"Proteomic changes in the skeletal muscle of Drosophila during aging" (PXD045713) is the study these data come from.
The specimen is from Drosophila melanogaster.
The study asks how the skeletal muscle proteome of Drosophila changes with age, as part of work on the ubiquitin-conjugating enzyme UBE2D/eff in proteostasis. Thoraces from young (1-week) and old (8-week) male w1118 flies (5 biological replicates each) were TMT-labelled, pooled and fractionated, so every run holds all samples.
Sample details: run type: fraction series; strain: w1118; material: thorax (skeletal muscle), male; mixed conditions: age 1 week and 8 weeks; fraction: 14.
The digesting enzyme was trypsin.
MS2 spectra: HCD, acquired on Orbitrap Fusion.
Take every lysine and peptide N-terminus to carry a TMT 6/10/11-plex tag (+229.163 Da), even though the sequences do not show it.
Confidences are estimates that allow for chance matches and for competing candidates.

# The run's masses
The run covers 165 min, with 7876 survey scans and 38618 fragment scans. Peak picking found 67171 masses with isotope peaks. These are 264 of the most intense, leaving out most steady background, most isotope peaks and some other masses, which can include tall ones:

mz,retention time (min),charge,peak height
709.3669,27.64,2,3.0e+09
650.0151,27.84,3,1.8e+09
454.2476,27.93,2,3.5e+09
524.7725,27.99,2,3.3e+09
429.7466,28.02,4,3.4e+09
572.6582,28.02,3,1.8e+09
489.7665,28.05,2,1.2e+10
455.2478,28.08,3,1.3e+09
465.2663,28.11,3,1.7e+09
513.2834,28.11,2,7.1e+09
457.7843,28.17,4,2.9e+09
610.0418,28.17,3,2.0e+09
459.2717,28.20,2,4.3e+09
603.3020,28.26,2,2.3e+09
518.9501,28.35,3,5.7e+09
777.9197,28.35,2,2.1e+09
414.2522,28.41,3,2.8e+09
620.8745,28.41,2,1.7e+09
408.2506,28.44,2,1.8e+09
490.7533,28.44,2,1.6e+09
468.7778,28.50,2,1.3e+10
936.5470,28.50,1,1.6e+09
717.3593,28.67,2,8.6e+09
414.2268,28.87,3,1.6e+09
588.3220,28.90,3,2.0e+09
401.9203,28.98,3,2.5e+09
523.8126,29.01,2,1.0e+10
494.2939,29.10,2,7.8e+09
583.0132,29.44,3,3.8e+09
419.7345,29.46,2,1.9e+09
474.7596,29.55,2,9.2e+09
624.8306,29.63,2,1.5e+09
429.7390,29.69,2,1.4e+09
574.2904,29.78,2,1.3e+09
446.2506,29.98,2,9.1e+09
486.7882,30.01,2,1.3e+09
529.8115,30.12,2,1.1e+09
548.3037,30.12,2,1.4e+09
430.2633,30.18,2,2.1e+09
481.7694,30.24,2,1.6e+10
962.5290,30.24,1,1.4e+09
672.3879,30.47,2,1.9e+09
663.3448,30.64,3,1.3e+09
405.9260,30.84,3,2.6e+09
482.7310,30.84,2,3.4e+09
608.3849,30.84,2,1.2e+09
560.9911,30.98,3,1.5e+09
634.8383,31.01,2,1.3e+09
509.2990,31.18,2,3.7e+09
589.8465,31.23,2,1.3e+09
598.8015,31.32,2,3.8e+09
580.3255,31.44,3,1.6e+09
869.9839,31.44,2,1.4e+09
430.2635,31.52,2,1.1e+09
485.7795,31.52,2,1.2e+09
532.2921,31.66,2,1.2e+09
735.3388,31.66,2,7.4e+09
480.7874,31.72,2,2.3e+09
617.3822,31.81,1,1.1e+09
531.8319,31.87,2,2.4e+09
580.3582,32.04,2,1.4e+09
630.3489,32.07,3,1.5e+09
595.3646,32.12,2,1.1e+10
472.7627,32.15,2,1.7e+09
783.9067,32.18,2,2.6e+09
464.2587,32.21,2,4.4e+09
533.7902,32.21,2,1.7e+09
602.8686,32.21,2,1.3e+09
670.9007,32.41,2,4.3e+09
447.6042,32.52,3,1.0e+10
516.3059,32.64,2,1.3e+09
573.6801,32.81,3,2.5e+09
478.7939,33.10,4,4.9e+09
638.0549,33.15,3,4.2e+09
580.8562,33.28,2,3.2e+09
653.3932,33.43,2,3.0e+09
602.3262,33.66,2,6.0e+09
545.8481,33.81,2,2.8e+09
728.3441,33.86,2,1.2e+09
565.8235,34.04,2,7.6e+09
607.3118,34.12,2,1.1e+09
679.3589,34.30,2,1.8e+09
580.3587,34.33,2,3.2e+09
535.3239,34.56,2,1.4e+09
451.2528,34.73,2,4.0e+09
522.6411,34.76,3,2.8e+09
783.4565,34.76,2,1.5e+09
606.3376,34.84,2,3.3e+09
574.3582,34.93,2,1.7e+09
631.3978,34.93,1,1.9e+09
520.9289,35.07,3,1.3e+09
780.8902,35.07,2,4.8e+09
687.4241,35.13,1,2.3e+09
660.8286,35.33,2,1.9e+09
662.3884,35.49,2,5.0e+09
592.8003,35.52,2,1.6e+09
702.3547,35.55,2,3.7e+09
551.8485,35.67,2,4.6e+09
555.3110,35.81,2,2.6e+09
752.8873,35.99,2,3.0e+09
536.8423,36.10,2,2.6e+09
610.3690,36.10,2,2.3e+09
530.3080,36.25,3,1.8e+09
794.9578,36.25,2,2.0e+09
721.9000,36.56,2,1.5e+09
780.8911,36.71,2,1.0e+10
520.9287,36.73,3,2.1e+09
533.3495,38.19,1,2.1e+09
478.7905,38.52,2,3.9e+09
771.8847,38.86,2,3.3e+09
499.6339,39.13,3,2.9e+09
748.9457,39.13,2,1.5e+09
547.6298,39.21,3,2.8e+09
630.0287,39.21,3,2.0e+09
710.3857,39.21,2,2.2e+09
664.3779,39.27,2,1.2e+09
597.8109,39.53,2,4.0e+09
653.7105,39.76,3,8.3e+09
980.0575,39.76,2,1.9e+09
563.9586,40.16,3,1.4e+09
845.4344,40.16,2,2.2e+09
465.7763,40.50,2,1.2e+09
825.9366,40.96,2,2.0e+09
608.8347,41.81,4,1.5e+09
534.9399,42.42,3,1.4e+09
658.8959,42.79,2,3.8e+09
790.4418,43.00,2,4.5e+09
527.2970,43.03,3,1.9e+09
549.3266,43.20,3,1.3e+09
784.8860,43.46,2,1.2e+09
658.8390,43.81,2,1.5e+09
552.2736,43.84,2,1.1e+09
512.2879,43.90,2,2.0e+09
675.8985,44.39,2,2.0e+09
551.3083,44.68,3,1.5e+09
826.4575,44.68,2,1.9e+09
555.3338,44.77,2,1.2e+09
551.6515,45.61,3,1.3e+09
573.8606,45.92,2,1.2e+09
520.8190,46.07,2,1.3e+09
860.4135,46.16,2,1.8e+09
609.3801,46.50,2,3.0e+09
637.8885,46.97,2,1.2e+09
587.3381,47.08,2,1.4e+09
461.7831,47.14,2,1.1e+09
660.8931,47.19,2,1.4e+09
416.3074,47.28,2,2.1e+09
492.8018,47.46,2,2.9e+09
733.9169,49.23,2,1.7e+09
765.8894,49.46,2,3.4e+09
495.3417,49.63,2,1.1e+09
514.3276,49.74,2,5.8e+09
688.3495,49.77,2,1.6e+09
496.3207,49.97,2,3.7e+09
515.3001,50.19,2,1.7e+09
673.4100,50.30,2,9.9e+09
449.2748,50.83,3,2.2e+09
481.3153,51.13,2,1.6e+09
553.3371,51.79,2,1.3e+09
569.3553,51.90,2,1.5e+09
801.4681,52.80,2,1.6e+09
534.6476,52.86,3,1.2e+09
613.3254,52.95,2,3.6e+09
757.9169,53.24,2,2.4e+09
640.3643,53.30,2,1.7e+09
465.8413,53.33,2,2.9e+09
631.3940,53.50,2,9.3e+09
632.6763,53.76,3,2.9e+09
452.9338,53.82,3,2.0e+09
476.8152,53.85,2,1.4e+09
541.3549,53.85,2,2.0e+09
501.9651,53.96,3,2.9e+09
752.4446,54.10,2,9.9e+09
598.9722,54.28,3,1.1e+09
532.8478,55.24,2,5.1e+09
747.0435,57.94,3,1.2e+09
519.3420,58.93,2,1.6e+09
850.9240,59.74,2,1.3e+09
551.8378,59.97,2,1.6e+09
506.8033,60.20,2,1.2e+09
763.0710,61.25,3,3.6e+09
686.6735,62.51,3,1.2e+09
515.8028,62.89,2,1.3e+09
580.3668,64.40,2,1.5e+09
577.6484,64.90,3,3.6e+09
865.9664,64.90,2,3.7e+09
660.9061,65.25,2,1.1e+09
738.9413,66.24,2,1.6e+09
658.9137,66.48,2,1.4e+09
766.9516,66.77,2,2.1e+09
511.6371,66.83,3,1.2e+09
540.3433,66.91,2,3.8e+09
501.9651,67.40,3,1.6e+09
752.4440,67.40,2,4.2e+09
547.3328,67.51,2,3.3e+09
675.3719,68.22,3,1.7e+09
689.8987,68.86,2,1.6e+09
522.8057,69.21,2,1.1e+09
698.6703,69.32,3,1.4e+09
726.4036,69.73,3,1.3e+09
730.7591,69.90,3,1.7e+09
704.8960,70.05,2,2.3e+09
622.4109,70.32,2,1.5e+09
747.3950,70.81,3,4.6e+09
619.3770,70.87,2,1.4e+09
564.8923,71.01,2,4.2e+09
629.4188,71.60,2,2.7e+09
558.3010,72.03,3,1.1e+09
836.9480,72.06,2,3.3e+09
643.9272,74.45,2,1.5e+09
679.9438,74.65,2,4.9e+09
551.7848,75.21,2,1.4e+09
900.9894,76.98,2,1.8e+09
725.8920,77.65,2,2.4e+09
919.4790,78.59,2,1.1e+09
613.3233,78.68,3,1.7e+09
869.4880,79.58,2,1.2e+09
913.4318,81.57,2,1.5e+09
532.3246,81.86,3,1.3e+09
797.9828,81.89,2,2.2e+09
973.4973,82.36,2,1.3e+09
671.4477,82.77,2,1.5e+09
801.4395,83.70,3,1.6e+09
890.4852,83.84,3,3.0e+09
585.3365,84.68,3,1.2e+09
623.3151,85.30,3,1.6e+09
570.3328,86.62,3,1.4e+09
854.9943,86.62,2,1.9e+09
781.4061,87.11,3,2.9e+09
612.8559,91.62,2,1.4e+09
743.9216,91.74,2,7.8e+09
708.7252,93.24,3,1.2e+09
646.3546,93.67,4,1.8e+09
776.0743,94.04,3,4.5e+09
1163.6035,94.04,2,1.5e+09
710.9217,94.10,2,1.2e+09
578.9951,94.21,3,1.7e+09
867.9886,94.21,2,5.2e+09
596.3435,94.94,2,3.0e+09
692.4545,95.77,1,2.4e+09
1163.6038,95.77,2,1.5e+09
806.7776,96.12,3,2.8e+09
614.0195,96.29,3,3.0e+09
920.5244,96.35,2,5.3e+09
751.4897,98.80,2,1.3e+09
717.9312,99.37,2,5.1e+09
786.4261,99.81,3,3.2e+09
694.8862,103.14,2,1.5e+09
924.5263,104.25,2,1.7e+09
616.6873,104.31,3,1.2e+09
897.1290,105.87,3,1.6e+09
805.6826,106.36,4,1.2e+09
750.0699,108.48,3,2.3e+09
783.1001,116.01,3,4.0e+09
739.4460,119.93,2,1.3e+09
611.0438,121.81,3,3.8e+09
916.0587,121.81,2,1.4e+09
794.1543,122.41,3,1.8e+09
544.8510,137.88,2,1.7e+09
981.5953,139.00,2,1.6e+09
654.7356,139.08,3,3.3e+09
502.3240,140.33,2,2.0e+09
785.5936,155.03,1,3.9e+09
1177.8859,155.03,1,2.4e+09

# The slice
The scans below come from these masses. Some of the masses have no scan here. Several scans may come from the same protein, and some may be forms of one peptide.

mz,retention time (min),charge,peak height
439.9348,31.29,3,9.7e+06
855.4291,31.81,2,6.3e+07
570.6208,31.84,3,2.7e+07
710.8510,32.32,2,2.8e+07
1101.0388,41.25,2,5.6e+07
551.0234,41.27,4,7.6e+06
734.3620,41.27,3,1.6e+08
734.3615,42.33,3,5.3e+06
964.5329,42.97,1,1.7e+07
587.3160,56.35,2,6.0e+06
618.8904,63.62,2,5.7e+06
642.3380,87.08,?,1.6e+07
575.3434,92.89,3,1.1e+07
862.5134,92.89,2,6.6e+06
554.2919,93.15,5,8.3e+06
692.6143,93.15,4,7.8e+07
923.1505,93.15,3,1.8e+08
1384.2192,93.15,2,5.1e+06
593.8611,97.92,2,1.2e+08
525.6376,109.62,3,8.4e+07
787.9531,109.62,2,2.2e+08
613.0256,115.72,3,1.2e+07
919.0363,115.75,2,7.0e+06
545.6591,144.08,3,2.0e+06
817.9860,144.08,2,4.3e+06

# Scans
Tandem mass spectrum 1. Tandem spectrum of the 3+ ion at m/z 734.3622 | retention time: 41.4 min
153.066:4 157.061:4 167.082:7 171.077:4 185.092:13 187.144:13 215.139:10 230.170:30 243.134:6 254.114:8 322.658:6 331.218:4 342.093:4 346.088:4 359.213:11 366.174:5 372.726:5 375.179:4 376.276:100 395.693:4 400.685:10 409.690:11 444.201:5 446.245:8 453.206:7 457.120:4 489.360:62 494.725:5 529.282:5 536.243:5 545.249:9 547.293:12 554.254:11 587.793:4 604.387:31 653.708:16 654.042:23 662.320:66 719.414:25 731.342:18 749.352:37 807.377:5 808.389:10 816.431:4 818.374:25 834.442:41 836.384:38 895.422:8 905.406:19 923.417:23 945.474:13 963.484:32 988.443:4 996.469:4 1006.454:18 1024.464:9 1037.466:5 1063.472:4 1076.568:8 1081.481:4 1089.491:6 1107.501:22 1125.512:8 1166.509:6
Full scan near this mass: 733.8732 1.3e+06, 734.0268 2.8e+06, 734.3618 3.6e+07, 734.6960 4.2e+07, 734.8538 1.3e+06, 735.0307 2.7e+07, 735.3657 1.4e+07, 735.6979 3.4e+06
What each peak is:
| m/z | ion |
|---|---|
| 376.276 | y1 +K |
| 489.360 | y2 +I |
| 604.387 | y3 +D |
| 719.414 | y4 +D |
| 834.442 | y5 +D |
| 963.484 | y6 +E |
| 1076.568 | y7 +L |
| 359.213 | b1 +E |
| 446.245 | b2 +S |
| 547.293 | b3 +T |
| 662.320 | b4 +D |
| 749.352 | b5 +S |
| 836.384 | b6 +S |
| 923.417 | b7 +S |
| 1024.464 | b8 +T |
| 1125.512 | b9 +T |
| 816.431 | y5-H2O |
| 945.474 | y6-H2O |
| 529.282 | b3-H2O |
| 731.342 | b5-H2O |
| 818.374 | b6-H2O |
| 905.406 | b7-H2O |
| 1006.454 | b8-H2O |
| 1107.501 | b9-H2O |
| 331.218 | a1 |
| 808.389 | a6 |
| 895.422 | a7 |
| 996.469 | a8 |
| 187.144 | internal TL-CO |
| 215.139 | internal TL |
| 243.134 | internal LE |
| 346.088 | internal DDD |
| 230.170 | whole tag |
Sequence: ESTDSSSTTLEDDDIK, almost certain, 99%

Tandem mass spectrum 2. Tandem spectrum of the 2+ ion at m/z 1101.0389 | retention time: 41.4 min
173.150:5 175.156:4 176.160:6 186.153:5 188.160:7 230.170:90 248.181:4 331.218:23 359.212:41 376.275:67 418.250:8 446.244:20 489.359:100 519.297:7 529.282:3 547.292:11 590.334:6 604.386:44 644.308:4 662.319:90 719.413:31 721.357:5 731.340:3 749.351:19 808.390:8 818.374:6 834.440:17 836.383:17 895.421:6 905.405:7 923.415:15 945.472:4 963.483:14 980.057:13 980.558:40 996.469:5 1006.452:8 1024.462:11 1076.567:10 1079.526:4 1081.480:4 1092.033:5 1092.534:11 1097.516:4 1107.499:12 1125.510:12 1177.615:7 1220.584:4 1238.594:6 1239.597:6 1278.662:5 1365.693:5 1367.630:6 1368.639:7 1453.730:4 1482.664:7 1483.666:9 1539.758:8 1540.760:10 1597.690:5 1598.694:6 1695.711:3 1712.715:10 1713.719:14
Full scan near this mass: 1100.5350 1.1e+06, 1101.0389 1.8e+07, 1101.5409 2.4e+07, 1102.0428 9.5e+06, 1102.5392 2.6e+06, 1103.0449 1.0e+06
Same neutral mass as scan 1, at another charge and at about the same time. Recurring here: scan 1's b9, y1, y2, y3, y4, y5, y6 and y7.
What each peak is:
| m/z | ion |
|---|---|
| 376.275 | y1 +K |
| 489.359 | y2 +I |
| 604.386 | y3 +D |
| 719.413 | y4 +D |
| 834.440 | y5 +D |
| 963.483 | y6 +E |
| 1076.567 | y7 +L |
| 1177.615 | y8 +T |
| 1278.662 | y9 +T |
| 1365.693 | y10 +S |
| 1539.758 | y12 +SS |
| 359.212 | b1 +E |
| 446.244 | b2 +S |
| 547.292 | b3 +T |
| 662.319 | b4 +D |
| 749.351 | b5 +S |
| 836.383 | b6 +S |
| 923.415 | b7 +S |
| 1024.462 | b8 +T |
| 1125.510 | b9 +T |
| 1238.594 | b10 +L |
| 1367.630 | b11 +E |
| 1482.664 | b12 +D |
| 1597.690 | b13 +D |
| 1712.715 | b14 +D |
| 945.472 | y6-H2O |
| 529.282 | b3-H2O |
| 644.308 | b4-H2O |
| 731.340 | b5-H2O |
| 818.374 | b6-H2O |
| 905.405 | b7-H2O |
| 1006.452 | b8-H2O |
| 1107.499 | b9-H2O |
| 1220.584 | b10-H2O |
| 331.218 | a1 |
| 418.250 | a2 |
| 519.297 | a3 |
| 721.357 | a5 |
| 808.390 | a6 |
| 895.421 | a7 |
| 996.469 | a8 |
| 1097.516 | a9 |
| 1092.033 | p-H2O²⁺ |
| 1092.534 | p-NH3²⁺ |
| 230.170 | whole tag |
| 1239.597 | b10+i |
| 1368.639 | b11+i |
| 1483.666 | b12+i |
| 1540.760 | y12+i |
| 1598.694 | b13+i |
| 1713.719 | b14+i |
Sequence: ESTDSSSTTLEDDDIK, almost certain, 99%

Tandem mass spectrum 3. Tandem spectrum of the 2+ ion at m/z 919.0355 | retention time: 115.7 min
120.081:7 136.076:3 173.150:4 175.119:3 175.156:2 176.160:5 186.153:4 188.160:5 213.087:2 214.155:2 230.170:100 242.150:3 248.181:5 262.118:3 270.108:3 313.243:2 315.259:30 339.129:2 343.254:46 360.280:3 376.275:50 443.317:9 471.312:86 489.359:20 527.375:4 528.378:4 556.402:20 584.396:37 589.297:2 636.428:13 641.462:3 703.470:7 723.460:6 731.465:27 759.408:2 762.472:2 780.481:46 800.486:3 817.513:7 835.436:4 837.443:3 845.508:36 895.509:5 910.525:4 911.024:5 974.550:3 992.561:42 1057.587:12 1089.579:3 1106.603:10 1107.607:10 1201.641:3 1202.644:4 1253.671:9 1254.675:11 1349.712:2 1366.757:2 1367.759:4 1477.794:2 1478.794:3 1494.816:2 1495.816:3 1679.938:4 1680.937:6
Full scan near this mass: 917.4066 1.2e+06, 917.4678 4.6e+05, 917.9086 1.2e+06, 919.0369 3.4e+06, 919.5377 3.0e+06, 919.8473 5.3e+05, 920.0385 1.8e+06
What each peak is:
| m/z | ion |
|---|---|
| 376.275 | y1 +K |
| 489.359 | y2 +L |
| 636.428 | y3 +F |
| 723.460 | y4 +S |
| 780.481 | y5 +G |
| 895.509 | y6 +D |
| 992.561 | y7 +P |
| 1106.603 | y8 +N |
| 1253.671 | y9 +F |
| 1366.757 | y10 +I |
| 1494.816 | y11 +Q |
| 343.254 | b1 +I |
| 471.312 | b2 +Q |
| 584.396 | b3 +I |
| 731.465 | b4 +F |
| 845.508 | b5 +N |
| 1057.587 | b7 +PD |
| 1201.641 | b9 +GS |
| 762.472 | y5-H2O |
| 974.550 | y7-H2O |
| 1089.579 | y8-NH3 |
| 1477.794 | y11-NH3 |
| 315.259 | a1 |
| 443.317 | a2 |
| 556.402 | a3 |
| 703.470 | a4 |
| 817.513 | a5 |
| 910.525 | p-NH3²⁺ |
| 213.087 | internal PD |
| 214.155 | internal QI-CO |
| 242.150 | internal QI |
| 262.118 | internal FN |
| 270.108 | internal PDG |
| 120.081 | F immonium |
| 230.170 | whole tag |
| 911.024 | p-NH3²⁺+i |
| 1107.607 | y8+i |
| 1202.644 | b9+i |
| 1254.675 | y9+i |
| 1478.794 | y11-NH3+i |
| 1495.816 | y11+i |
Sequence: IQIFNPDGSFLK, almost certain, 99%

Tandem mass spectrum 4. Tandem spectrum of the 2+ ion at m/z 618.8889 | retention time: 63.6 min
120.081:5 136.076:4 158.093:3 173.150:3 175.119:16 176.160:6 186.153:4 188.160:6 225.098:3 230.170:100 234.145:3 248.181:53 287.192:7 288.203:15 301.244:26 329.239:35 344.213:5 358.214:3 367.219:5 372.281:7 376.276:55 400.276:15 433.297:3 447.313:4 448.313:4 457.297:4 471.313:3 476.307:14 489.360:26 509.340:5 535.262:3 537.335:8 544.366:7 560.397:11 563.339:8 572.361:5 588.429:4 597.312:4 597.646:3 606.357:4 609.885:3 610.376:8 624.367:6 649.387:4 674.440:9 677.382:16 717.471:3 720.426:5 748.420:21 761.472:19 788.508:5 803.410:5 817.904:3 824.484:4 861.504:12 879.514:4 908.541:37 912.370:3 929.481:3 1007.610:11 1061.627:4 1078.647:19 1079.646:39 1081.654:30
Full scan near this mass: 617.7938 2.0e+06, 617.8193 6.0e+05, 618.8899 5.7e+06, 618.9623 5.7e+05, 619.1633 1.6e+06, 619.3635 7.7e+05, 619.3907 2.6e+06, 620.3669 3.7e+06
What each peak is:
| m/z | ion |
|---|---|
| 376.276 | y1 +K |
| 489.360 | y2 +L |
| 560.397 | y3 +A |
| 674.440 | y4 +N |
| 761.472 | y5 +S |
| 908.541 | y6 +F |
| 329.239 | b1 +V |
| 476.307 | b2 +F |
| 563.339 | b3 +S |
| 677.382 | b4 +N |
| 748.420 | b5 +A |
| 861.504 | b6 +L |
| 301.244 | a1 |
| 448.313 | a2 |
| 649.387 | a4 |
| 720.426 | a5 |
| 609.885 | p-H2O²⁺ |
| 610.376 | p-NH3²⁺ |
| 120.081 | F immonium |
| 230.170 | whole tag |
Sequence: VFSNALK, almost certain, 99%

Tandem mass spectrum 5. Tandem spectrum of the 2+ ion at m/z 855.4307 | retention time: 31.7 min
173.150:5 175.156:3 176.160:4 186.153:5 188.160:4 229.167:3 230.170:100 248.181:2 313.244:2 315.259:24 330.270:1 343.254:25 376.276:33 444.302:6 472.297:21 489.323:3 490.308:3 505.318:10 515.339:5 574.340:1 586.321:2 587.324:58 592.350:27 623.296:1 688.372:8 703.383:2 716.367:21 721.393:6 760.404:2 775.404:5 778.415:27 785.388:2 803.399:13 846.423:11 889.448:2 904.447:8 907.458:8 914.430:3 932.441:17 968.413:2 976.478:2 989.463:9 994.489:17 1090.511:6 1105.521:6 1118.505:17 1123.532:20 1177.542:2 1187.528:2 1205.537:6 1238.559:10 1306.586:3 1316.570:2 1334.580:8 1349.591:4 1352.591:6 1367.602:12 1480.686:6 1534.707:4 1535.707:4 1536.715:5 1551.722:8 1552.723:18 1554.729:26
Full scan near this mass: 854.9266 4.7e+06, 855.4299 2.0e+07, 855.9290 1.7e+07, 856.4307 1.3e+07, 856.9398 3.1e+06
What each peak is:
| m/z | ion |
|---|---|
| 376.276 | y1 +K |
| 505.318 | y2 +E |
| 592.350 | y3 +S |
| 721.393 | y4 +E |
| 778.415 | y5 +G |
| 907.458 | y6 +E |
| 994.489 | y7 +S |
| 1123.532 | y8 +E |
| 1238.559 | y9 +D |
| 1367.602 | y10 +E |
| 343.254 | b1 +I |
| 472.297 | b2 +E |
| 587.324 | b3 +D |
| 716.367 | b4 +E |
| 803.399 | b5 +S |
| 932.441 | b6 +E |
| 989.463 | b7 +G |
| 1118.505 | b8 +E |
| 1205.537 | b9 +S |
| 1334.580 | b10 +E |
| 574.340 | y3-H2O |
| 703.383 | y4-H2O |
| 760.404 | y5-H2O |
| 889.448 | y6-H2O |
| 976.478 | y7-H2O |
| 1105.521 | y8-H2O |
| 1349.591 | y10-H2O |
| 785.388 | b5-H2O |
| 914.430 | b6-H2O |
| 1187.528 | b9-H2O |
| 1316.570 | b10-H2O |
| 315.259 | a1 |
| 444.302 | a2 |
| 688.372 | a4 |
| 775.404 | a5 |
| 904.447 | a6 |
| 1090.511 | a8 |
| 1177.542 | a9 |
| 1306.586 | a10 |
| 846.423 | p-H2O²⁺ |
| 230.170 | whole tag |
Sequence: IEDESEGESEK, almost certain, 99%

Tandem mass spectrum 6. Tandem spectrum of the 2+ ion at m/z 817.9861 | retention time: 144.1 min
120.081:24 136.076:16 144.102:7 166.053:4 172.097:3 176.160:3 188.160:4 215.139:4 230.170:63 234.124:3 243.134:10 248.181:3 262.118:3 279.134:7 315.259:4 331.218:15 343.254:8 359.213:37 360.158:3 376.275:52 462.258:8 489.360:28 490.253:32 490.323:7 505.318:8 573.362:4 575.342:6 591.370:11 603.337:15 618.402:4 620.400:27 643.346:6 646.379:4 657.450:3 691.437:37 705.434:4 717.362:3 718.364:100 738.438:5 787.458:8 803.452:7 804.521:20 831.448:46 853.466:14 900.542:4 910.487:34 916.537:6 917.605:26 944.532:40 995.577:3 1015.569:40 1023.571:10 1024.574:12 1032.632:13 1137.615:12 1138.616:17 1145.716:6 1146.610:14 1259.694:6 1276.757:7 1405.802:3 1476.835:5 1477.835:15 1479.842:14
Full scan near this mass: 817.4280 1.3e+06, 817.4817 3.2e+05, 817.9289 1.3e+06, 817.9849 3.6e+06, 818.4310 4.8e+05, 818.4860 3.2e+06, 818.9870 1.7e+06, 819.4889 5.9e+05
What each peak is:
| m/z | ion |
|---|---|
| 376.275 | y1 +K |
| 489.360 | y2 +L |
| 620.400 | y3 +M |
| 691.437 | y4 +A |
| 804.521 | y5 +L |
| 917.605 | y6 +L |
| 1032.632 | y7 +D |
| 1145.716 | y8 +L |
| 573.362 | y8²⁺ |
| 1276.757 | y9 +M |
| 359.213 | b1 +E |
| 490.253 | b2 +M |
| 603.337 | b3 +L |
| 718.364 | b4 +D |
| 831.448 | b5 +L |
| 944.532 | b6 +L |
| 1015.569 | b7 +A |
| 1146.610 | b8 +M |
| 1259.694 | b9 +L |
| 331.218 | a1 |
| 462.258 | a2 |
| 575.342 | a3 |
| 803.452 | a5 |
| 916.537 | a6 |
| 360.158 | internal MLD |
| 230.170 | whole tag |
Sequence: EMLDLLAMLK, almost certain, 99%

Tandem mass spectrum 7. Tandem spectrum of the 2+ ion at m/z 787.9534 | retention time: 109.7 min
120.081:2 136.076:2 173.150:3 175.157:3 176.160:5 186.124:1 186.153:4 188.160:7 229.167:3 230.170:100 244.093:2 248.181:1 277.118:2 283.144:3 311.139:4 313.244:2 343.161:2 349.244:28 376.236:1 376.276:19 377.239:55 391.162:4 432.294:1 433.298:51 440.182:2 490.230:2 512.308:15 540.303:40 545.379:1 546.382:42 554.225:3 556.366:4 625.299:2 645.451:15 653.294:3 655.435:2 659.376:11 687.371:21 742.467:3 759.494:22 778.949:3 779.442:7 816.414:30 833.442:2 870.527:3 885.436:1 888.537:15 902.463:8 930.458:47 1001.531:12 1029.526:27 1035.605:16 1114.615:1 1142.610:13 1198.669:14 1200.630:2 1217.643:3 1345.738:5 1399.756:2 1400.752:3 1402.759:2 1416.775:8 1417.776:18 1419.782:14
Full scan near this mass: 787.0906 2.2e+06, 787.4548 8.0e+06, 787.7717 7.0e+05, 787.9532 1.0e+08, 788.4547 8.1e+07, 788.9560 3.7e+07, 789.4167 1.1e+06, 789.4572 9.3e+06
What each peak is:
| m/z | ion |
|---|---|
| 376.276 | y1 +K |
| 433.298 | y2 +G |
| 546.382 | y3 +L |
| 645.451 | y4 +V |
| 759.494 | y5 +N |
| 888.537 | y6 +E |
| 1035.605 | y7 +F |
| 1198.669 | y8 +Y |
| 377.239 | b1 +F |
| 540.303 | b2 +Y |
| 687.371 | b3 +F |
| 816.414 | b4 +E |
| 930.458 | b5 +N |
| 1029.526 | b6 +V |
| 1142.610 | b7 +L |
| 742.467 | y5-NH3 |
| 870.527 | y6-H2O |
| 349.244 | a1 |
| 512.308 | a2 |
| 659.376 | a3 |
| 902.463 | a5 |
| 1001.531 | a6 |
| 1114.615 | a7 |
| 778.949 | p-H2O²⁺ |
| 779.442 | p-NH3²⁺ |
| 244.093 | internal EN |
| 277.118 | internal FE |
| 283.144 | internal YF-CO |
| 311.139 | internal YF |
| 343.161 | internal ENV |
| 391.162 | internal FEN |
| 440.182 | internal YFE |
| 490.230 | internal FENV |
| 554.225 | internal YFEN |
| 120.081 | F immonium |
| 136.076 | Y immonium |
| 230.170 | whole tag |
Sequence: FYFENVLGK, almost certain, 99%

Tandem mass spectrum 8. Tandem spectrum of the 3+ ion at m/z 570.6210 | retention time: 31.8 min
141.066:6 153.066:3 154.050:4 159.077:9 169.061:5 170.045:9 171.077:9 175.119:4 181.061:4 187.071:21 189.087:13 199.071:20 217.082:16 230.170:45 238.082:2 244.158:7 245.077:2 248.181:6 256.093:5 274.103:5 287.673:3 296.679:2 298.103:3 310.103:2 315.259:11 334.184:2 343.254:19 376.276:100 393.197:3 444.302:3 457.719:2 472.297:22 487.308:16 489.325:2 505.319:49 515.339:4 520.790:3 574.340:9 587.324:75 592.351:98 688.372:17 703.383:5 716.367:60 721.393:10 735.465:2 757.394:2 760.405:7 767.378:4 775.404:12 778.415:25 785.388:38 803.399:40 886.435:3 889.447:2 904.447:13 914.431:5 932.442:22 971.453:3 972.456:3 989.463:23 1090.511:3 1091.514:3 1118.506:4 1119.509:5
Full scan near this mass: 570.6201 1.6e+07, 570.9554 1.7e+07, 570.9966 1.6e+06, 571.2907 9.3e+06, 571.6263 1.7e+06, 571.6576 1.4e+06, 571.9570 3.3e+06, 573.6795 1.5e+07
The same neutral mass as scan 5, in a different charge state and at about the same time. The peaks in common include that scan's b6, b7, b8, y1, y2, y3, y4 and y5.
What each peak is:
| m/z | ion |
|---|---|
| 376.276 | y1 +K |
| 505.319 | y2 +E |
| 592.351 | y3 +S |
| 296.679 | y3²⁺ |
| 721.393 | y4 +E |
| 778.415 | y5 +G |
| 343.254 | b1 +I |
| 472.297 | b2 +E |
| 587.324 | b3 +D |
| 716.367 | b4 +E |
| 803.399 | b5 +S |
| 932.442 | b6 +E |
| 989.463 | b7 +G |
| 1118.506 | b8 +E |
| 487.308 | y2-H2O |
| 244.158 | y2-H2O²⁺ |
| 574.340 | y3-H2O |
| 287.673 | y3-H2O²⁺ |
| 703.383 | y4-H2O |
| 760.405 | y5-H2O |
| 889.447 | y6-H2O |
| 785.388 | b5-H2O |
| 914.431 | b6-H2O |
| 971.453 | b7-H2O |
| 315.259 | a1 |
| 444.302 | a2 |
| 688.372 | a4 |
| 775.404 | a5 |
| 904.447 | a6 |
| 1090.511 | a8 |
| 159.077 | internal EG-CO |
| 169.061 | internal EG-H2O |
| 187.071 | internal EG |
| 189.087 | internal ES-CO |
| 199.071 | internal ES-H2O |
| 217.082 | internal ES |
| 245.077 | internal ED |
| 256.093 | internal SEG-H2O |
| 274.103 | internal SEG |
| 230.170 | whole tag |
| 972.456 | b7-H2O+i |
| 1091.514 | a8+i |
| 1119.509 | b8+i |
Sequence: IEDESEGESEK, almost certain, 99%

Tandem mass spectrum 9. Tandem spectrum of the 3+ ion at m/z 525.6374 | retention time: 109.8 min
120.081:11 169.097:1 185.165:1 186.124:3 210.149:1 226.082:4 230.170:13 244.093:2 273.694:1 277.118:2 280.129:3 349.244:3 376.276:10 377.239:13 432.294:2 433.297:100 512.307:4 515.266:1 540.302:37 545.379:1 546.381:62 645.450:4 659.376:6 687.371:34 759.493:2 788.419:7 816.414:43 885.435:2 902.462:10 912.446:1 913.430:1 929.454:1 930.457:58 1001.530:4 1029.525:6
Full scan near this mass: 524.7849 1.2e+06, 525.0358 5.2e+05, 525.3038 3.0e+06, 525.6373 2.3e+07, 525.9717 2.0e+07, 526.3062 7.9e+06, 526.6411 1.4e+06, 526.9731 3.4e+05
The same neutral mass as scan 7, at another charge and at about the same time. The peaks in common include that scan's b4, b5, b6, y1, y2, y3, y4 and y5.
What each peak is:
| m/z | ion |
|---|---|
| 376.276 | y1 +K |
| 433.297 | y2 +G |
| 546.381 | y3 +L |
| 273.694 | y3²⁺ |
| 645.450 | y4 +V |
| 759.493 | y5 +N |
| 377.239 | b1 +F |
| 540.302 | b2 +Y |
| 687.371 | b3 +F |
| 816.414 | b4 +E |
| 930.457 | b5 +N |
| 1029.525 | b6 +V |
| 912.446 | b5-H2O |
| 913.430 | b5-NH3 |
| 349.244 | a1 |
| 512.307 | a2 |
| 659.376 | a3 |
| 788.419 | a4 |
| 902.462 | a5 |
| 1001.530 | a6 |
| 226.082 | internal EN-H2O |
| 244.093 | internal EN |
| 277.118 | internal FE |
| 120.081 | F immonium |
| 230.170 | whole tag |
Sequence: FYFENVLGK, almost certain, 99%

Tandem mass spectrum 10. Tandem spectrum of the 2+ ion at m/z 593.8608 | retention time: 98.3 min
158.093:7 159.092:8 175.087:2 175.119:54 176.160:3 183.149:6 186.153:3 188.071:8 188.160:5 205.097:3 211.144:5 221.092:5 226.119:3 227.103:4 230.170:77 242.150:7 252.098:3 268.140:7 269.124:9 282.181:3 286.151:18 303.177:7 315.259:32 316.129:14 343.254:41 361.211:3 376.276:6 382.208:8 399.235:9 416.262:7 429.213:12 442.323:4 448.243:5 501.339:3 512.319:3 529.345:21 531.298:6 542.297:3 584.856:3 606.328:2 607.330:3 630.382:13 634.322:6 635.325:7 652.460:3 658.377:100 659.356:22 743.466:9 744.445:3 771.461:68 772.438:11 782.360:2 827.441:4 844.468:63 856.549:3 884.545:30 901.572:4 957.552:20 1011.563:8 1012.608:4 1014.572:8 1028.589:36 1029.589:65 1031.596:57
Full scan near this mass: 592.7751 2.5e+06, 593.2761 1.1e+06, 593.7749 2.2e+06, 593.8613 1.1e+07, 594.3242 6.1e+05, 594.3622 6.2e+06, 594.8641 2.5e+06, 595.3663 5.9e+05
What each peak is:
| m/z | ion |
|---|---|
| 175.119 | y1 +R |
| 303.177 | y2 +Q |
| 416.262 | y3 +L |
| 529.345 | y4 +I |
| 844.468 | y6 +WE |
| 343.254 | b1 +I |
| 658.377 | b3 +WE |
| 771.461 | b4 +I |
| 884.545 | b5 +L |
| 1012.608 | b6 +Q |
| 158.093 | y1-NH3 |
| 286.151 | y2-NH3 |
| 399.235 | y3-NH3 |
| 512.319 | y4-NH3 |
| 827.441 | y6-NH3 |
| 315.259 | a1 |
| 501.339 | a2 |
| 630.382 | a3 |
| 743.466 | a4 |
| 856.549 | a5 |
| 584.856 | p-H2O²⁺ |
| 242.150 | internal LQ |
| 316.129 | internal WE |
| 429.213 | internal WEI |
| 542.297 | internal WEIL |
| 159.092 | W immonium |
| 230.170 | whole tag |
Sequence: IWEILQR, almost certain, 98%

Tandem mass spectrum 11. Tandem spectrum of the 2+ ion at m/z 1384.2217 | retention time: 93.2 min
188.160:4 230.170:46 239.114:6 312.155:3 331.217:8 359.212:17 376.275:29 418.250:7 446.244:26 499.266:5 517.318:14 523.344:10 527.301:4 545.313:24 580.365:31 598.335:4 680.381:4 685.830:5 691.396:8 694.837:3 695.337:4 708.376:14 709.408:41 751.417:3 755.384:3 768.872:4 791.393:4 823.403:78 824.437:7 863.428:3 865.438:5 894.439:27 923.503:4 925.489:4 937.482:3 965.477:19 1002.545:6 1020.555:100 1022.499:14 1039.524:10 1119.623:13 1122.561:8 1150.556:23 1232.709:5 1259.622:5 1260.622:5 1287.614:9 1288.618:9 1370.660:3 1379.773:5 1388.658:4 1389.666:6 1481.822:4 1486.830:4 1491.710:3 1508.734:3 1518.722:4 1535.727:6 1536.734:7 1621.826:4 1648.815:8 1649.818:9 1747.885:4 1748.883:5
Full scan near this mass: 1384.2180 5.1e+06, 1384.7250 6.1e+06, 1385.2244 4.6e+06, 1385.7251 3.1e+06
What each peak is:
| m/z | ion |
|---|---|
| 376.275 | y1 +K |
| 523.344 | y2 +F |
| 580.365 | y3 +G |
| 709.408 | y4 +E |
| 824.437 | y5 +D |
| 923.503 | y6 +V |
| 1020.555 | y7 +P |
| 1119.623 | y8 +V |
| 1232.709 | y9 +L |
| 1379.773 | y10 +F |
| 359.212 | b1 +E |
| 446.244 | b2 +S |
| 545.313 | b3 +V |
| 708.376 | b4 +Y |
| 823.403 | b5 +D |
| 894.439 | b6 +A |
| 965.477 | b7 +A |
| 1022.499 | b8 +G |
| 1150.556 | b9 +Q |
| 1287.614 | b10 +H |
| 1388.658 | b11 +T |
| 694.837 | b11²⁺ |
| 1535.727 | b12 +F |
| 1648.815 | b13 +L |
| 1747.885 | b14 +V |
| 691.396 | y4-H2O |
| 1002.545 | y7-H2O |
| 527.301 | b3-H2O |
| 1370.660 | b11-H2O |
| 685.830 | b11-H2O²⁺ |
| 865.438 | b14-H2O²⁺ |
| 331.217 | a1 |
| 418.250 | a2 |
| 517.318 | a3 |
| 680.381 | a4 |
| 937.482 | a7 |
| 1122.561 | a9 |
| 1259.622 | a10 |
| 239.114 | internal HT |
| 312.155 | internal PVD |
| 499.266 | internal HTFL |
| 230.170 | whole tag |
| 695.337 | b11²⁺+i |
| 1260.622 | a10+i |
| 1288.618 | b10+i |
| 1389.666 | b11+i |
| 1536.734 | b12+i |
| 1649.818 | b13+i |
| 1748.883 | b14+i |
Sequence: ESVYDAAGQHTFLVPVDEGFK, almost certain, 99%

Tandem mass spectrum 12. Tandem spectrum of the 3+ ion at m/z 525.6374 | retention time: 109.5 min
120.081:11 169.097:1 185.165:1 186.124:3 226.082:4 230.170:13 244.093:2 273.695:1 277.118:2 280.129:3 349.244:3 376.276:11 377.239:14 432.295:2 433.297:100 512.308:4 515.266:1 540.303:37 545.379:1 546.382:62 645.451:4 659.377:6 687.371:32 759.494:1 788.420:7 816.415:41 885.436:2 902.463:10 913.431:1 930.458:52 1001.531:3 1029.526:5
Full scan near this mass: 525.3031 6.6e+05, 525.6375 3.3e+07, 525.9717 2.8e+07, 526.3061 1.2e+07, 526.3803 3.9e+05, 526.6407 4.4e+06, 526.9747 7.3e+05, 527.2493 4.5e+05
The same precursor as scan 9 and at about the same time. Recurring here: scan 9's b5, b6, y1, y2, y3, y3²⁺, y4 and y5.
What each peak is:
| m/z | ion |
|---|---|
| 376.276 | y1 +K |
| 433.297 | y2 +G |
| 546.382 | y3 +L |
| 273.695 | y3²⁺ |
| 645.451 | y4 +V |
| 759.494 | y5 +N |
| 377.239 | b1 +F |
| 540.303 | b2 +Y |
| 687.371 | b3 +F |
| 816.415 | b4 +E |
| 930.458 | b5 +N |
| 1029.526 | b6 +V |
| 913.431 | b5-NH3 |
| 349.244 | a1 |
| 512.308 | a2 |
| 659.377 | a3 |
| 788.420 | a4 |
| 902.463 | a5 |
| 1001.531 | a6 |
| 226.082 | internal EN-H2O |
| 244.093 | internal EN |
| 277.118 | internal FE |
| 120.081 | F immonium |
| 230.170 | whole tag |
Sequence: FYFENVLGK, almost certain, 99%

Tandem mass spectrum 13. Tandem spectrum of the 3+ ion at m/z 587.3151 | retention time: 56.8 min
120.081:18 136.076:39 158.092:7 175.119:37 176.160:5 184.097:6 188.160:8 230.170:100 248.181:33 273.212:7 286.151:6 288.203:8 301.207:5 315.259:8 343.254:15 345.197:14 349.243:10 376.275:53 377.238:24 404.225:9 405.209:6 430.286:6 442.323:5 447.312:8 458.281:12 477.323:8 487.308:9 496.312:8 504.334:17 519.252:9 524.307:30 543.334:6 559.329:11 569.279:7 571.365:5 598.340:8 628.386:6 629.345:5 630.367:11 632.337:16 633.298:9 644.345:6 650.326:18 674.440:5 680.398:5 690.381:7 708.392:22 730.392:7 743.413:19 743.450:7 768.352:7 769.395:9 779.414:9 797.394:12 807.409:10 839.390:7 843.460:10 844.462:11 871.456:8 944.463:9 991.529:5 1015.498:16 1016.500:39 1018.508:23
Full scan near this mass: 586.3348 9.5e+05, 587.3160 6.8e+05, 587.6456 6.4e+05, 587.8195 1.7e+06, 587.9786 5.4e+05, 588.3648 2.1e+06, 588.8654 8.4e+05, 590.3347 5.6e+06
What each peak is:
| m/z | ion |
|---|---|
| 175.119 | y1 +R |
| 404.225 | y3 +QT |
| 519.252 | y4 +D |
| 632.337 | y5 +I |
| 769.395 | y6 +H |
| 343.254 | b1 +L |
| 442.323 | b2 +V |
| 628.386 | b4 +GE |
| 743.413 | b5 +D |
| 844.462 | b6 +T |
| 991.529 | b7 +F |
| 158.092 | y1-NH3 |
| 315.259 | a1 |
| 120.081 | F immonium |
| 230.170 | whole tag |
Sequence: LVGEDTFHIDQTR, highly likely, 90%

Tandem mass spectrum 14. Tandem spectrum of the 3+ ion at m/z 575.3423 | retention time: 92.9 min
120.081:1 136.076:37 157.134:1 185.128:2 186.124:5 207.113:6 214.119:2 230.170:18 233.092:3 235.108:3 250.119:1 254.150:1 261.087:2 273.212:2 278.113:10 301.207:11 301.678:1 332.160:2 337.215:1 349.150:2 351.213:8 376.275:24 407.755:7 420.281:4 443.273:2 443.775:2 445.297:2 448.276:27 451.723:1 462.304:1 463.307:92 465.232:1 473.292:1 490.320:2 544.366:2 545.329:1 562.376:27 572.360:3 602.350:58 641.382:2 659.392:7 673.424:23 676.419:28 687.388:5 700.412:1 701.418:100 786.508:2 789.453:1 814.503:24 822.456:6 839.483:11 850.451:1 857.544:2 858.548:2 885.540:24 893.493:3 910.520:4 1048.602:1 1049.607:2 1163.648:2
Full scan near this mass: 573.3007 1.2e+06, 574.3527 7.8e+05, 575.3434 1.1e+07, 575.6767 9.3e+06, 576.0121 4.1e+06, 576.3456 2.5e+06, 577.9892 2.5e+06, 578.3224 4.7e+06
What each peak is:
| m/z | ion |
|---|---|
| 376.275 | y1 +K |
| 463.307 | y2 +S |
| 562.376 | y3 +V |
| 676.419 | y4 +N |
| 839.483 | y5 +Y |
| 910.520 | y6 +A |
| 301.207 | b1 +A |
| 448.276 | b2 +F |
| 545.329 | b3 +P |
| 602.350 | b4 +G |
| 701.418 | b5 +V |
| 814.503 | b6 +L |
| 885.540 | b7 +A |
| 1048.602 | b8 +Y |
| 445.297 | y2-H2O |
| 544.366 | y3-H2O |
| 659.392 | y4-NH3 |
| 822.456 | y5-NH3 |
| 893.493 | y6-NH3 |
| 273.212 | a1 |
| 420.281 | a2 |
| 673.424 | a5 |
| 786.508 | a6 |
| 857.544 | a7 |
| 157.134 | internal LA-CO |
| 185.128 | internal LA |
| 186.124 | internal NV-CO |
| 207.113 | internal AY-CO |
| 214.119 | internal NV |
| 235.108 | internal AY |
| 250.119 | internal YN-CO |
| 254.150 | internal PGV |
| 278.113 | internal YN |
| 349.150 | internal AYN |
| 120.081 | F immonium |
| 136.076 | Y immonium |
| 230.170 | whole tag |
| 858.548 | a7+i |
| 1049.607 | b8+i |
Sequence: AFPGVLAYNVSK, almost certain, 99%

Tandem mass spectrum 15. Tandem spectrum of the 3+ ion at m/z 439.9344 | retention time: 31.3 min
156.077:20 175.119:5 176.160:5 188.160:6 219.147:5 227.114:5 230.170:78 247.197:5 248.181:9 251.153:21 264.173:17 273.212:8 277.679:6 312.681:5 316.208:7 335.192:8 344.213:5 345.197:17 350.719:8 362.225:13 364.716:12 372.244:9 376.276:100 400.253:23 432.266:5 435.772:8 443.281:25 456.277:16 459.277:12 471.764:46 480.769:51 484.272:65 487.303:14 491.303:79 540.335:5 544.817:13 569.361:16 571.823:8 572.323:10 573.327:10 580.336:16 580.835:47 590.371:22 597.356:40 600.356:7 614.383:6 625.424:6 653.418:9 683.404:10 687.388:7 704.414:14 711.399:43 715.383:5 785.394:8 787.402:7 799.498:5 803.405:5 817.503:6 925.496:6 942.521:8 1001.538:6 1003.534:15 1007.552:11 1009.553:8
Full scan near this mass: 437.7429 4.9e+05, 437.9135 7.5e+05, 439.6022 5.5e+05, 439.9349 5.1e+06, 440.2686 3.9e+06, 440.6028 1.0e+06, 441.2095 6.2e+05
What each peak is:
| m/z | ion |
|---|---|
| 376.276 | y1 +K |
| 491.303 | y2 +D |
| 590.371 | y3 +V |
| 704.414 | y4 +N |
| 817.503 | y5 +L |
| 487.303 | y6²⁺ +R |
| 345.197 | b1 +D |
| 251.153 | b2²⁺ +R |
| 614.383 | b3 +L |
| 364.716 | b4²⁺ +N |
| 942.521 | b6 +VD |
| 471.764 | b6²⁺ |
| 687.388 | y4-NH3 |
| 484.272 | b2-NH3 |
| 597.356 | b3-NH3 |
| 711.399 | b4-NH3 |
| 925.496 | b6-NH3 |
| 230.170 | whole tag |
Sequence: DRLNVDK, almost certain, 99%

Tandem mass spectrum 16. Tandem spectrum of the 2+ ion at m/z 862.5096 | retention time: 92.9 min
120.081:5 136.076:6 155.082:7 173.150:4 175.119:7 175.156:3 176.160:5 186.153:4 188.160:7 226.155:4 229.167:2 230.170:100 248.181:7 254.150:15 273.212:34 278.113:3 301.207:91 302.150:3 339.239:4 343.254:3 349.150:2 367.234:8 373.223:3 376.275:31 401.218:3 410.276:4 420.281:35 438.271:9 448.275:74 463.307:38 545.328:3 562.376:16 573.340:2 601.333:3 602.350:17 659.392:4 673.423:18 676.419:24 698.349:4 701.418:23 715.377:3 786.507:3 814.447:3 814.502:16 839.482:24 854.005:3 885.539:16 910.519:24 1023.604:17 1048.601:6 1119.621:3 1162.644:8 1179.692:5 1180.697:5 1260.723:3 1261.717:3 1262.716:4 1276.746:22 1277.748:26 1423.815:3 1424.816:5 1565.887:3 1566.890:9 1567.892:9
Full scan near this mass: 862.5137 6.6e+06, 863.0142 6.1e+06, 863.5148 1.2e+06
Same neutral mass as scan 14, at another charge and at about the same time. Shared peaks include that scan's b7, b8, y1, y2, y3, y4, y5 and y6.
What each peak is:
| m/z | ion |
|---|---|
| 376.275 | y1 +K |
| 463.307 | y2 +S |
| 562.376 | y3 +V |
| 676.419 | y4 +N |
| 839.482 | y5 +Y |
| 910.519 | y6 +A |
| 1023.604 | y7 +L |
| 1179.692 | y9 +GV |
| 1276.746 | y10 +P |
| 1423.815 | y11 +F |
| 301.207 | b1 +A |
| 448.275 | b2 +F |
| 545.328 | b3 +P |
| 602.350 | b4 +G |
| 701.418 | b5 +V |
| 814.502 | b6 +L |
| 885.539 | b7 +A |
| 1048.601 | b8 +Y |
| 1162.644 | b9 +N |
| 1261.717 | b10 +V |
| 659.392 | y4-NH3 |
| 273.212 | a1 |
| 420.281 | a2 |
| 673.423 | a5 |
| 786.507 | a6 |
| 854.005 | p-NH3²⁺ |
| 155.082 | internal PG |
| 254.150 | internal PGV |
| 278.113 | internal YN |
| 302.150 | internal FPG |
| 349.150 | internal AYN |
| 367.234 | internal PGVL |
| 401.218 | internal FPGV |
| 438.271 | internal PGVLA |
| 601.333 | internal PGVLAY |
| 120.081 | F immonium |
| 136.076 | Y immonium |
| 230.170 | whole tag |
| 1180.697 | y9+i |
| 1262.716 | b10+i |
| 1277.748 | y10+i |
| 1424.816 | y11+i |
Sequence: AFPGVLAYNVSK, almost certain, 99%

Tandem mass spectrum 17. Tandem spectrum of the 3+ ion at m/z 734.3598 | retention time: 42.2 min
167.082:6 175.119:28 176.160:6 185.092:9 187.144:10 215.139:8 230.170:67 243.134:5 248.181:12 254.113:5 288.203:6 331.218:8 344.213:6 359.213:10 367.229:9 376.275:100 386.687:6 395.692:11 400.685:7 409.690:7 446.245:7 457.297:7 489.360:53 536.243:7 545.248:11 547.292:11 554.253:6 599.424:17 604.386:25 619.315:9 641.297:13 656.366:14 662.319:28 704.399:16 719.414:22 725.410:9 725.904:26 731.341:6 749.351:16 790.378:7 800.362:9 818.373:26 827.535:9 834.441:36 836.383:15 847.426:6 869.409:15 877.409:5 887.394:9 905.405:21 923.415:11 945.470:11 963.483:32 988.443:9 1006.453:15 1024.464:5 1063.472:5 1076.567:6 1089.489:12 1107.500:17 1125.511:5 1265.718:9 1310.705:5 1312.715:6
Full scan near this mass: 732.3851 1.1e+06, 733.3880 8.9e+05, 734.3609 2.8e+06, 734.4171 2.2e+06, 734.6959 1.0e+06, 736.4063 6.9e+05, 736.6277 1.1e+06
The same neutral mass as scan 2, in a different charge state. Shared peaks include that scan's b9, y1, y2, y3, y4, y5, y6 and y7.
What each peak is:
| m/z | ion |
|---|---|
| 376.275 | y1 +K |
| 489.360 | y2 +I |
| 604.386 | y3 +D |
| 719.414 | y4 +D |
| 834.441 | y5 +D |
| 963.483 | y6 +E |
| 1076.567 | y7 +L |
| 359.213 | b1 +E |
| 446.245 | b2 +S |
| 547.292 | b3 +T |
| 662.319 | b4 +D |
| 749.351 | b5 +S |
| 836.383 | b6 +S |
| 923.415 | b7 +S |
| 1024.464 | b8 +T |
| 1125.511 | b9 +T |
| 945.470 | y6-H2O |
| 869.409 | y14-H2O²⁺ |
| 731.341 | b5-H2O |
| 818.373 | b6-H2O |
| 905.405 | b7-H2O |
| 1006.453 | b8-H2O |
| 1107.500 | b9-H2O |
| 331.218 | a1 |
| 187.144 | internal TL-CO |
| 215.139 | internal TL |
| 243.134 | internal LE |
| 230.170 | whole tag |
Sequence: ESTDSSSTTLEDDDIK, almost certain, 99%

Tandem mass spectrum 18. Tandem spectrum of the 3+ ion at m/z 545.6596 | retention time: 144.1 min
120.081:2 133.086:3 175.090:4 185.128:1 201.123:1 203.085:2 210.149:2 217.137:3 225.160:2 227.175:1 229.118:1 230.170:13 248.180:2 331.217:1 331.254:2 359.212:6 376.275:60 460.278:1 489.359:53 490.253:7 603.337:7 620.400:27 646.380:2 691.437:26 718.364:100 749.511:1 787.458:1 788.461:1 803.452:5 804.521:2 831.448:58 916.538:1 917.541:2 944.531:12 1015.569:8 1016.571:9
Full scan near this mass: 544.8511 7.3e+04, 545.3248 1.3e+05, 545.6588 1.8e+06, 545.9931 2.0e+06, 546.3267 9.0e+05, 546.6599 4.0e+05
The same neutral mass as scan 6, in a different charge state and at about the same time. Shared peaks include that scan's b5, b6, b7, y1, y2, y3, y4 and y5.
What each peak is:
| m/z | ion |
|---|---|
| 376.275 | y1 +K |
| 489.359 | y2 +L |
| 620.400 | y3 +M |
| 691.437 | y4 +A |
| 804.521 | y5 +L |
| 359.212 | b1 +E |
| 490.253 | b2 +M |
| 603.337 | b3 +L |
| 718.364 | b4 +D |
| 831.448 | b5 +L |
| 944.531 | b6 +L |
| 1015.569 | b7 +A |
| 331.217 | a1 |
| 803.452 | a5 |
| 916.538 | a6 |
| 175.090 | internal AM-CO |
| 185.128 | internal LA |
| 201.123 | internal LD-CO |
| 203.085 | internal AM |
| 227.175 | internal LL |
| 229.118 | internal LD |
| 230.170 | whole tag |
| 1016.571 | b7+i |
Sequence: EMLDLLAMLK, almost certain, 99%

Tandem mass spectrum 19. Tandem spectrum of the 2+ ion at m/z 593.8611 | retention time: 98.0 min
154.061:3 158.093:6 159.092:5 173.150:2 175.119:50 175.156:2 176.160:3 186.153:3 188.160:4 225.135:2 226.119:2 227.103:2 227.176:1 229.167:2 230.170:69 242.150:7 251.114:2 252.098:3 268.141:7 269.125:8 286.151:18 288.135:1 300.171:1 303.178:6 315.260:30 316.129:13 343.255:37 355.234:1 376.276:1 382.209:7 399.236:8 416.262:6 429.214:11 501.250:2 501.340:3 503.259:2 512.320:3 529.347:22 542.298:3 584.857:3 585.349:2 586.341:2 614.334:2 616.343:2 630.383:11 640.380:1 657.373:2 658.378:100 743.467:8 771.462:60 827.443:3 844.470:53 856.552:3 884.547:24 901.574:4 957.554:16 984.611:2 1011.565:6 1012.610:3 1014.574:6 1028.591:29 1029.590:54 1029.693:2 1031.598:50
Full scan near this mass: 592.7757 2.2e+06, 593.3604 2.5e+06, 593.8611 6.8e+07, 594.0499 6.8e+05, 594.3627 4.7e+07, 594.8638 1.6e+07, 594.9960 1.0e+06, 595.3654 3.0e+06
The same precursor as scan 10 and at about the same time. Shared peaks include scan 10's b4, b5, b6, y1, y2, y3, y4 and y6.
What each peak is:
| m/z | ion |
|---|---|
| 175.119 | y1 +R |
| 303.178 | y2 +Q |
| 416.262 | y3 +L |
| 529.347 | y4 +I |
| 844.470 | y6 +WE |
| 343.255 | b1 +I |
| 658.378 | b3 +WE |
| 771.462 | b4 +I |
| 884.547 | b5 +L |
| 1012.610 | b6 +Q |
| 158.093 | y1-NH3 |
| 286.151 | y2-NH3 |
| 399.236 | y3-NH3 |
| 512.320 | y4-NH3 |
| 640.380 | y5-H2O |
| 827.443 | y6-NH3 |
| 315.260 | a1 |
| 501.340 | a2 |
| 630.383 | a3 |
| 743.467 | a4 |
| 856.552 | a5 |
| 984.611 | a6 |
| 584.857 | p-H2O²⁺ |
| 585.349 | p-NH3²⁺ |
| 227.176 | internal IL |
| 242.150 | internal LQ |
| 288.135 | internal WE-CO |
| 316.129 | internal WE |
| 355.234 | internal ILQ |
| 429.214 | internal WEI |
| 542.298 | internal WEIL |
| 159.092 | W immonium |
| 230.170 | whole tag |
Sequence: IWEILQR, almost certain, 98%

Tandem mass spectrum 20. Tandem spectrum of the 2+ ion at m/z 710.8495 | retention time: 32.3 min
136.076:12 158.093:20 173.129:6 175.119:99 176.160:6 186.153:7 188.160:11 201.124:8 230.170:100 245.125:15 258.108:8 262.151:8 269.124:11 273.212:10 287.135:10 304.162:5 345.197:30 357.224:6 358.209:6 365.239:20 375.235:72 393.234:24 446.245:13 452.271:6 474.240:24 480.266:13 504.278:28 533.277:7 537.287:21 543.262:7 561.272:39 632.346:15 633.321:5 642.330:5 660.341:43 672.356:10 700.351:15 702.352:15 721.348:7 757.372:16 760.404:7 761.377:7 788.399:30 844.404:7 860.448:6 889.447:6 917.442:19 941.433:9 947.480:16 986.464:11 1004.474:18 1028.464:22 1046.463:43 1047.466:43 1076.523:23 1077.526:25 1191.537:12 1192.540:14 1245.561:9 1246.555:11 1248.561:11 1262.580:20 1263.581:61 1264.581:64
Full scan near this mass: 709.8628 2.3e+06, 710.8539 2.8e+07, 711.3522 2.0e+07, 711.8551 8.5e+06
What each peak is:
| m/z | ion |
|---|---|
| 175.119 | y1 +R |
| 262.151 | y2 +S |
| 375.235 | y3 +L |
| 721.348 | y7 |
| 941.433 | y9 +GY |
| 1028.464 | y10 +S |
| 393.234 | b1 +Y |
| 480.266 | b2 +S |
| 537.287 | b3 +G |
| 700.351 | b4 +Y |
| 757.372 | b5 +G |
| 844.404 | b6 +S |
| 1046.463 | b8 +SD |
| 158.093 | y1-NH3 |
| 245.125 | y2-NH3 |
| 357.224 | y3-H2O |
| 358.209 | y3-NH3 |
| 365.239 | a1 |
| 452.271 | a2 |
| 672.356 | a4 |
| 136.076 | Y immonium |
| 230.170 | whole tag |
| 1047.466 | b8+i |
Sequence: YSGYGSSDLSR, almost certain, 99%

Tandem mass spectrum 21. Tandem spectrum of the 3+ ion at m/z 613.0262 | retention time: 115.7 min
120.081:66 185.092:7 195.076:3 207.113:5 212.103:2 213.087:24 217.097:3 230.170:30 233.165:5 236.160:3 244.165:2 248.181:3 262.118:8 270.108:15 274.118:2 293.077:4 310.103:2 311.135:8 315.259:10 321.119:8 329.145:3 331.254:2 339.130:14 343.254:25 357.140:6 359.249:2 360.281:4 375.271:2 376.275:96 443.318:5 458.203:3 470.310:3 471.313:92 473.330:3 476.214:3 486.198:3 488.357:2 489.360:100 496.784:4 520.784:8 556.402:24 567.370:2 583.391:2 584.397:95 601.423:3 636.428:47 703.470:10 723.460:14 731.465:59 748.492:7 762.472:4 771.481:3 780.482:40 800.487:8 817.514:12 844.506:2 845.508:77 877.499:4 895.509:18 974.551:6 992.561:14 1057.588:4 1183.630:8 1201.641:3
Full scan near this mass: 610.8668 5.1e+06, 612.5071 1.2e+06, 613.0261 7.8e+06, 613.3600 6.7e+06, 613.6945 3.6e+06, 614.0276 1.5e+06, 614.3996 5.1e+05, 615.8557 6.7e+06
Same neutral mass as scan 3, at another charge and at about the same time. Recurring here: scan 3's b9, y1, y2, y3, y4, y5, y6 and y7.
What each peak is:
| m/z | ion |
|---|---|
| 376.275 | y1 +K |
| 489.360 | y2 +L |
| 636.428 | y3 +F |
| 723.460 | y4 +S |
| 780.482 | y5 +G |
| 895.509 | y6 +D |
| 992.561 | y7 +P |
| 496.784 | y7²⁺ |
| 343.254 | b1 +I |
| 471.313 | b2 +Q |
| 584.397 | b3 +I |
| 731.465 | b4 +F |
| 845.508 | b5 +N |
| 1057.588 | b7 +PD |
| 1201.641 | b9 +GS |
| 359.249 | y1-NH3 |
| 762.472 | y5-H2O |
| 877.499 | y6-H2O |
| 974.551 | y7-H2O |
| 567.370 | b3-NH3 |
| 1183.630 | b9-H2O |
| 315.259 | a1 |
| 443.318 | a2 |
| 556.402 | a3 |
| 703.470 | a4 |
| 817.514 | a5 |
| 185.092 | internal PD-CO |
| 212.103 | internal NP |
| 213.087 | internal PD |
| 262.118 | internal FN |
| 270.108 | internal PDG |
| 357.140 | internal PDGS |
| 120.081 | F immonium |
| 230.170 | whole tag |
Sequence: IQIFNPDGSFLK, almost certain, 99%

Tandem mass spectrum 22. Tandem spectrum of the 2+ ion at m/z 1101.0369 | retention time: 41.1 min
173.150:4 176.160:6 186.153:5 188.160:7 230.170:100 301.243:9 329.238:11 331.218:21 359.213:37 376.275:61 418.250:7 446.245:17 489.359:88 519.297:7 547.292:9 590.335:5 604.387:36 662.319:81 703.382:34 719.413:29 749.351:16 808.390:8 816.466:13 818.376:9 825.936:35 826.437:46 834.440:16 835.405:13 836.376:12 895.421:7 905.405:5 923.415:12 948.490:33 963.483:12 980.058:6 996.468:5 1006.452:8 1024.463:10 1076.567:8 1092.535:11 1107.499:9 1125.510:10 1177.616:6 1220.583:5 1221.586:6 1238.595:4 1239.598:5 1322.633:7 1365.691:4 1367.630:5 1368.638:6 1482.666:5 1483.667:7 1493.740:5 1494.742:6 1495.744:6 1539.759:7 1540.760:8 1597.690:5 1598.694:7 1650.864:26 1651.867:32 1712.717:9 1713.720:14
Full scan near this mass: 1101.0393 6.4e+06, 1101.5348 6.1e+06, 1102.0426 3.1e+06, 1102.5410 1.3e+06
Same neutral mass as scan 17, at another charge. Shared peaks include that scan's b9, y1, y2, y3, y4, y5, y6 and y7.
What each peak is:
| m/z | ion |
|---|---|
| 376.275 | y1 +K |
| 489.359 | y2 +I |
| 604.387 | y3 +D |
| 719.413 | y4 +D |
| 834.440 | y5 +D |
| 963.483 | y6 +E |
| 1076.567 | y7 +L |
| 1177.616 | y8 +T |
| 1365.691 | y10 +ST |
| 1539.759 | y12 +SS |
| 359.213 | b1 +E |
| 446.245 | b2 +S |
| 547.292 | b3 +T |
| 662.319 | b4 +D |
| 749.351 | b5 +S |
| 836.376 | b6 +S |
| 923.415 | b7 +S |
| 1024.463 | b8 +T |
| 1125.510 | b9 +T |
| 1238.595 | b10 +L |
| 1367.630 | b11 +E |
| 1482.666 | b12 +D |
| 1597.690 | b13 +D |
| 1712.717 | b14 +D |
| 818.376 | b6-H2O |
| 905.405 | b7-H2O |
| 1006.452 | b8-H2O |
| 1107.499 | b9-H2O |
| 1220.583 | b10-H2O |
| 331.218 | a1 |
| 418.250 | a2 |
| 519.297 | a3 |
| 808.390 | a6 |
| 895.421 | a7 |
| 996.468 | a8 |
| 1092.535 | p-NH3²⁺ |
| 230.170 | whole tag |
| 1221.586 | b10-H2O+i |
| 1239.598 | b10+i |
| 1368.638 | b11+i |
| 1483.667 | b12+i |
| 1540.760 | y12+i |
| 1598.694 | b13+i |
| 1713.720 | b14+i |
Sequence: ESTDSSSTTLEDDDIK, almost certain, 99%

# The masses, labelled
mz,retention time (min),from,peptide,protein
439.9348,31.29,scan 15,DRLNVDK,Fas1
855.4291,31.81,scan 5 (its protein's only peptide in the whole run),IEDESEGESEK,RH40246p (Q8SXF2) (rests on one peptide)
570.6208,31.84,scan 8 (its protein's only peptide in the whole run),IEDESEGESEK,RH40246p (Q8SXF2) (rests on one peptide)
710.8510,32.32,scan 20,YSGYGSSDLSR,"Thin, isoform C (B7YZK8)"
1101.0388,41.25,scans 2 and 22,ESTDSSSTTLEDDDIK,CaMKII
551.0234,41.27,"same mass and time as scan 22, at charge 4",ESTDSSSTTLEDDDIK,CaMKII
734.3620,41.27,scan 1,ESTDSSSTTLEDDDIK,CaMKII
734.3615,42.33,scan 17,ESTDSSSTTLEDDDIK,CaMKII
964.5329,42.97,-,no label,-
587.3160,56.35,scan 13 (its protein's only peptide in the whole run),LVGEDTFHIDQTR,RH51312p (Q8SWZ6) (rests on one peptide)
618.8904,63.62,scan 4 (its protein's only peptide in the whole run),VFSNALK,Nf1 (rests on one peptide)
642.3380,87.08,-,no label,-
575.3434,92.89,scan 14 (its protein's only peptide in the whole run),AFPGVLAYNVSK,LD44221p (Q8SX57) (rests on one peptide)
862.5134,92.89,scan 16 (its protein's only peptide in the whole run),AFPGVLAYNVSK,LD44221p (Q8SX57) (rests on one peptide)
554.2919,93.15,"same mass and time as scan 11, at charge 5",ESVYDAAGQHTFLVPVDEGFK,Fas1
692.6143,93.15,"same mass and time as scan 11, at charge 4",ESVYDAAGQHTFLVPVDEGFK,Fas1
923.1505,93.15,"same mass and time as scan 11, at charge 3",ESVYDAAGQHTFLVPVDEGFK,Fas1
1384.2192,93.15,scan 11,ESVYDAAGQHTFLVPVDEGFK,Fas1
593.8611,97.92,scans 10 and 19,IWEILQR,CG8475
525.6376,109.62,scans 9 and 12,FYFENVLGK,CaMKII
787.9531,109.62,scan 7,FYFENVLGK,CaMKII
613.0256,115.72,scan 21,IQIFNPDGSFLK,"Thin, isoform C (B7YZK8)"
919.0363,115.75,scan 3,IQIFNPDGSFLK,"Thin, isoform C (B7YZK8)"
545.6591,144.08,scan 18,EMLDLLAMLK,CG8475
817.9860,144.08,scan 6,EMLDLLAMLK,CG8475

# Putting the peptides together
- Scans 1, 2, 7, 9, 12, 17 and 22: 2 peptides of Calcium/calmodulin-dependent protein kinase type II alpha chain (CaMKII, Q00168). These scans cover residues 331-346 and 440-448 of its 530 residues.
- Scans 3, 20 and 21: 2 peptides of Thin, isoform C (tn, B7YZK8). These scans cover residues 1061-1071 and 1467-1478 of its 1517 residues.
- Scans 6, 10, 18 and 19: 2 peptides of Probable phosphorylase b kinase regulatory subunit beta (CG8475, Q9VLS1). These scans cover residues 620-629 and 930-936 of its 1093 residues.
- Scans 11 and 15: 2 peptides of Fasciclin-1 (Fas1, P10674). These scans cover residues 192-212 and 393-399 of its 652 residues.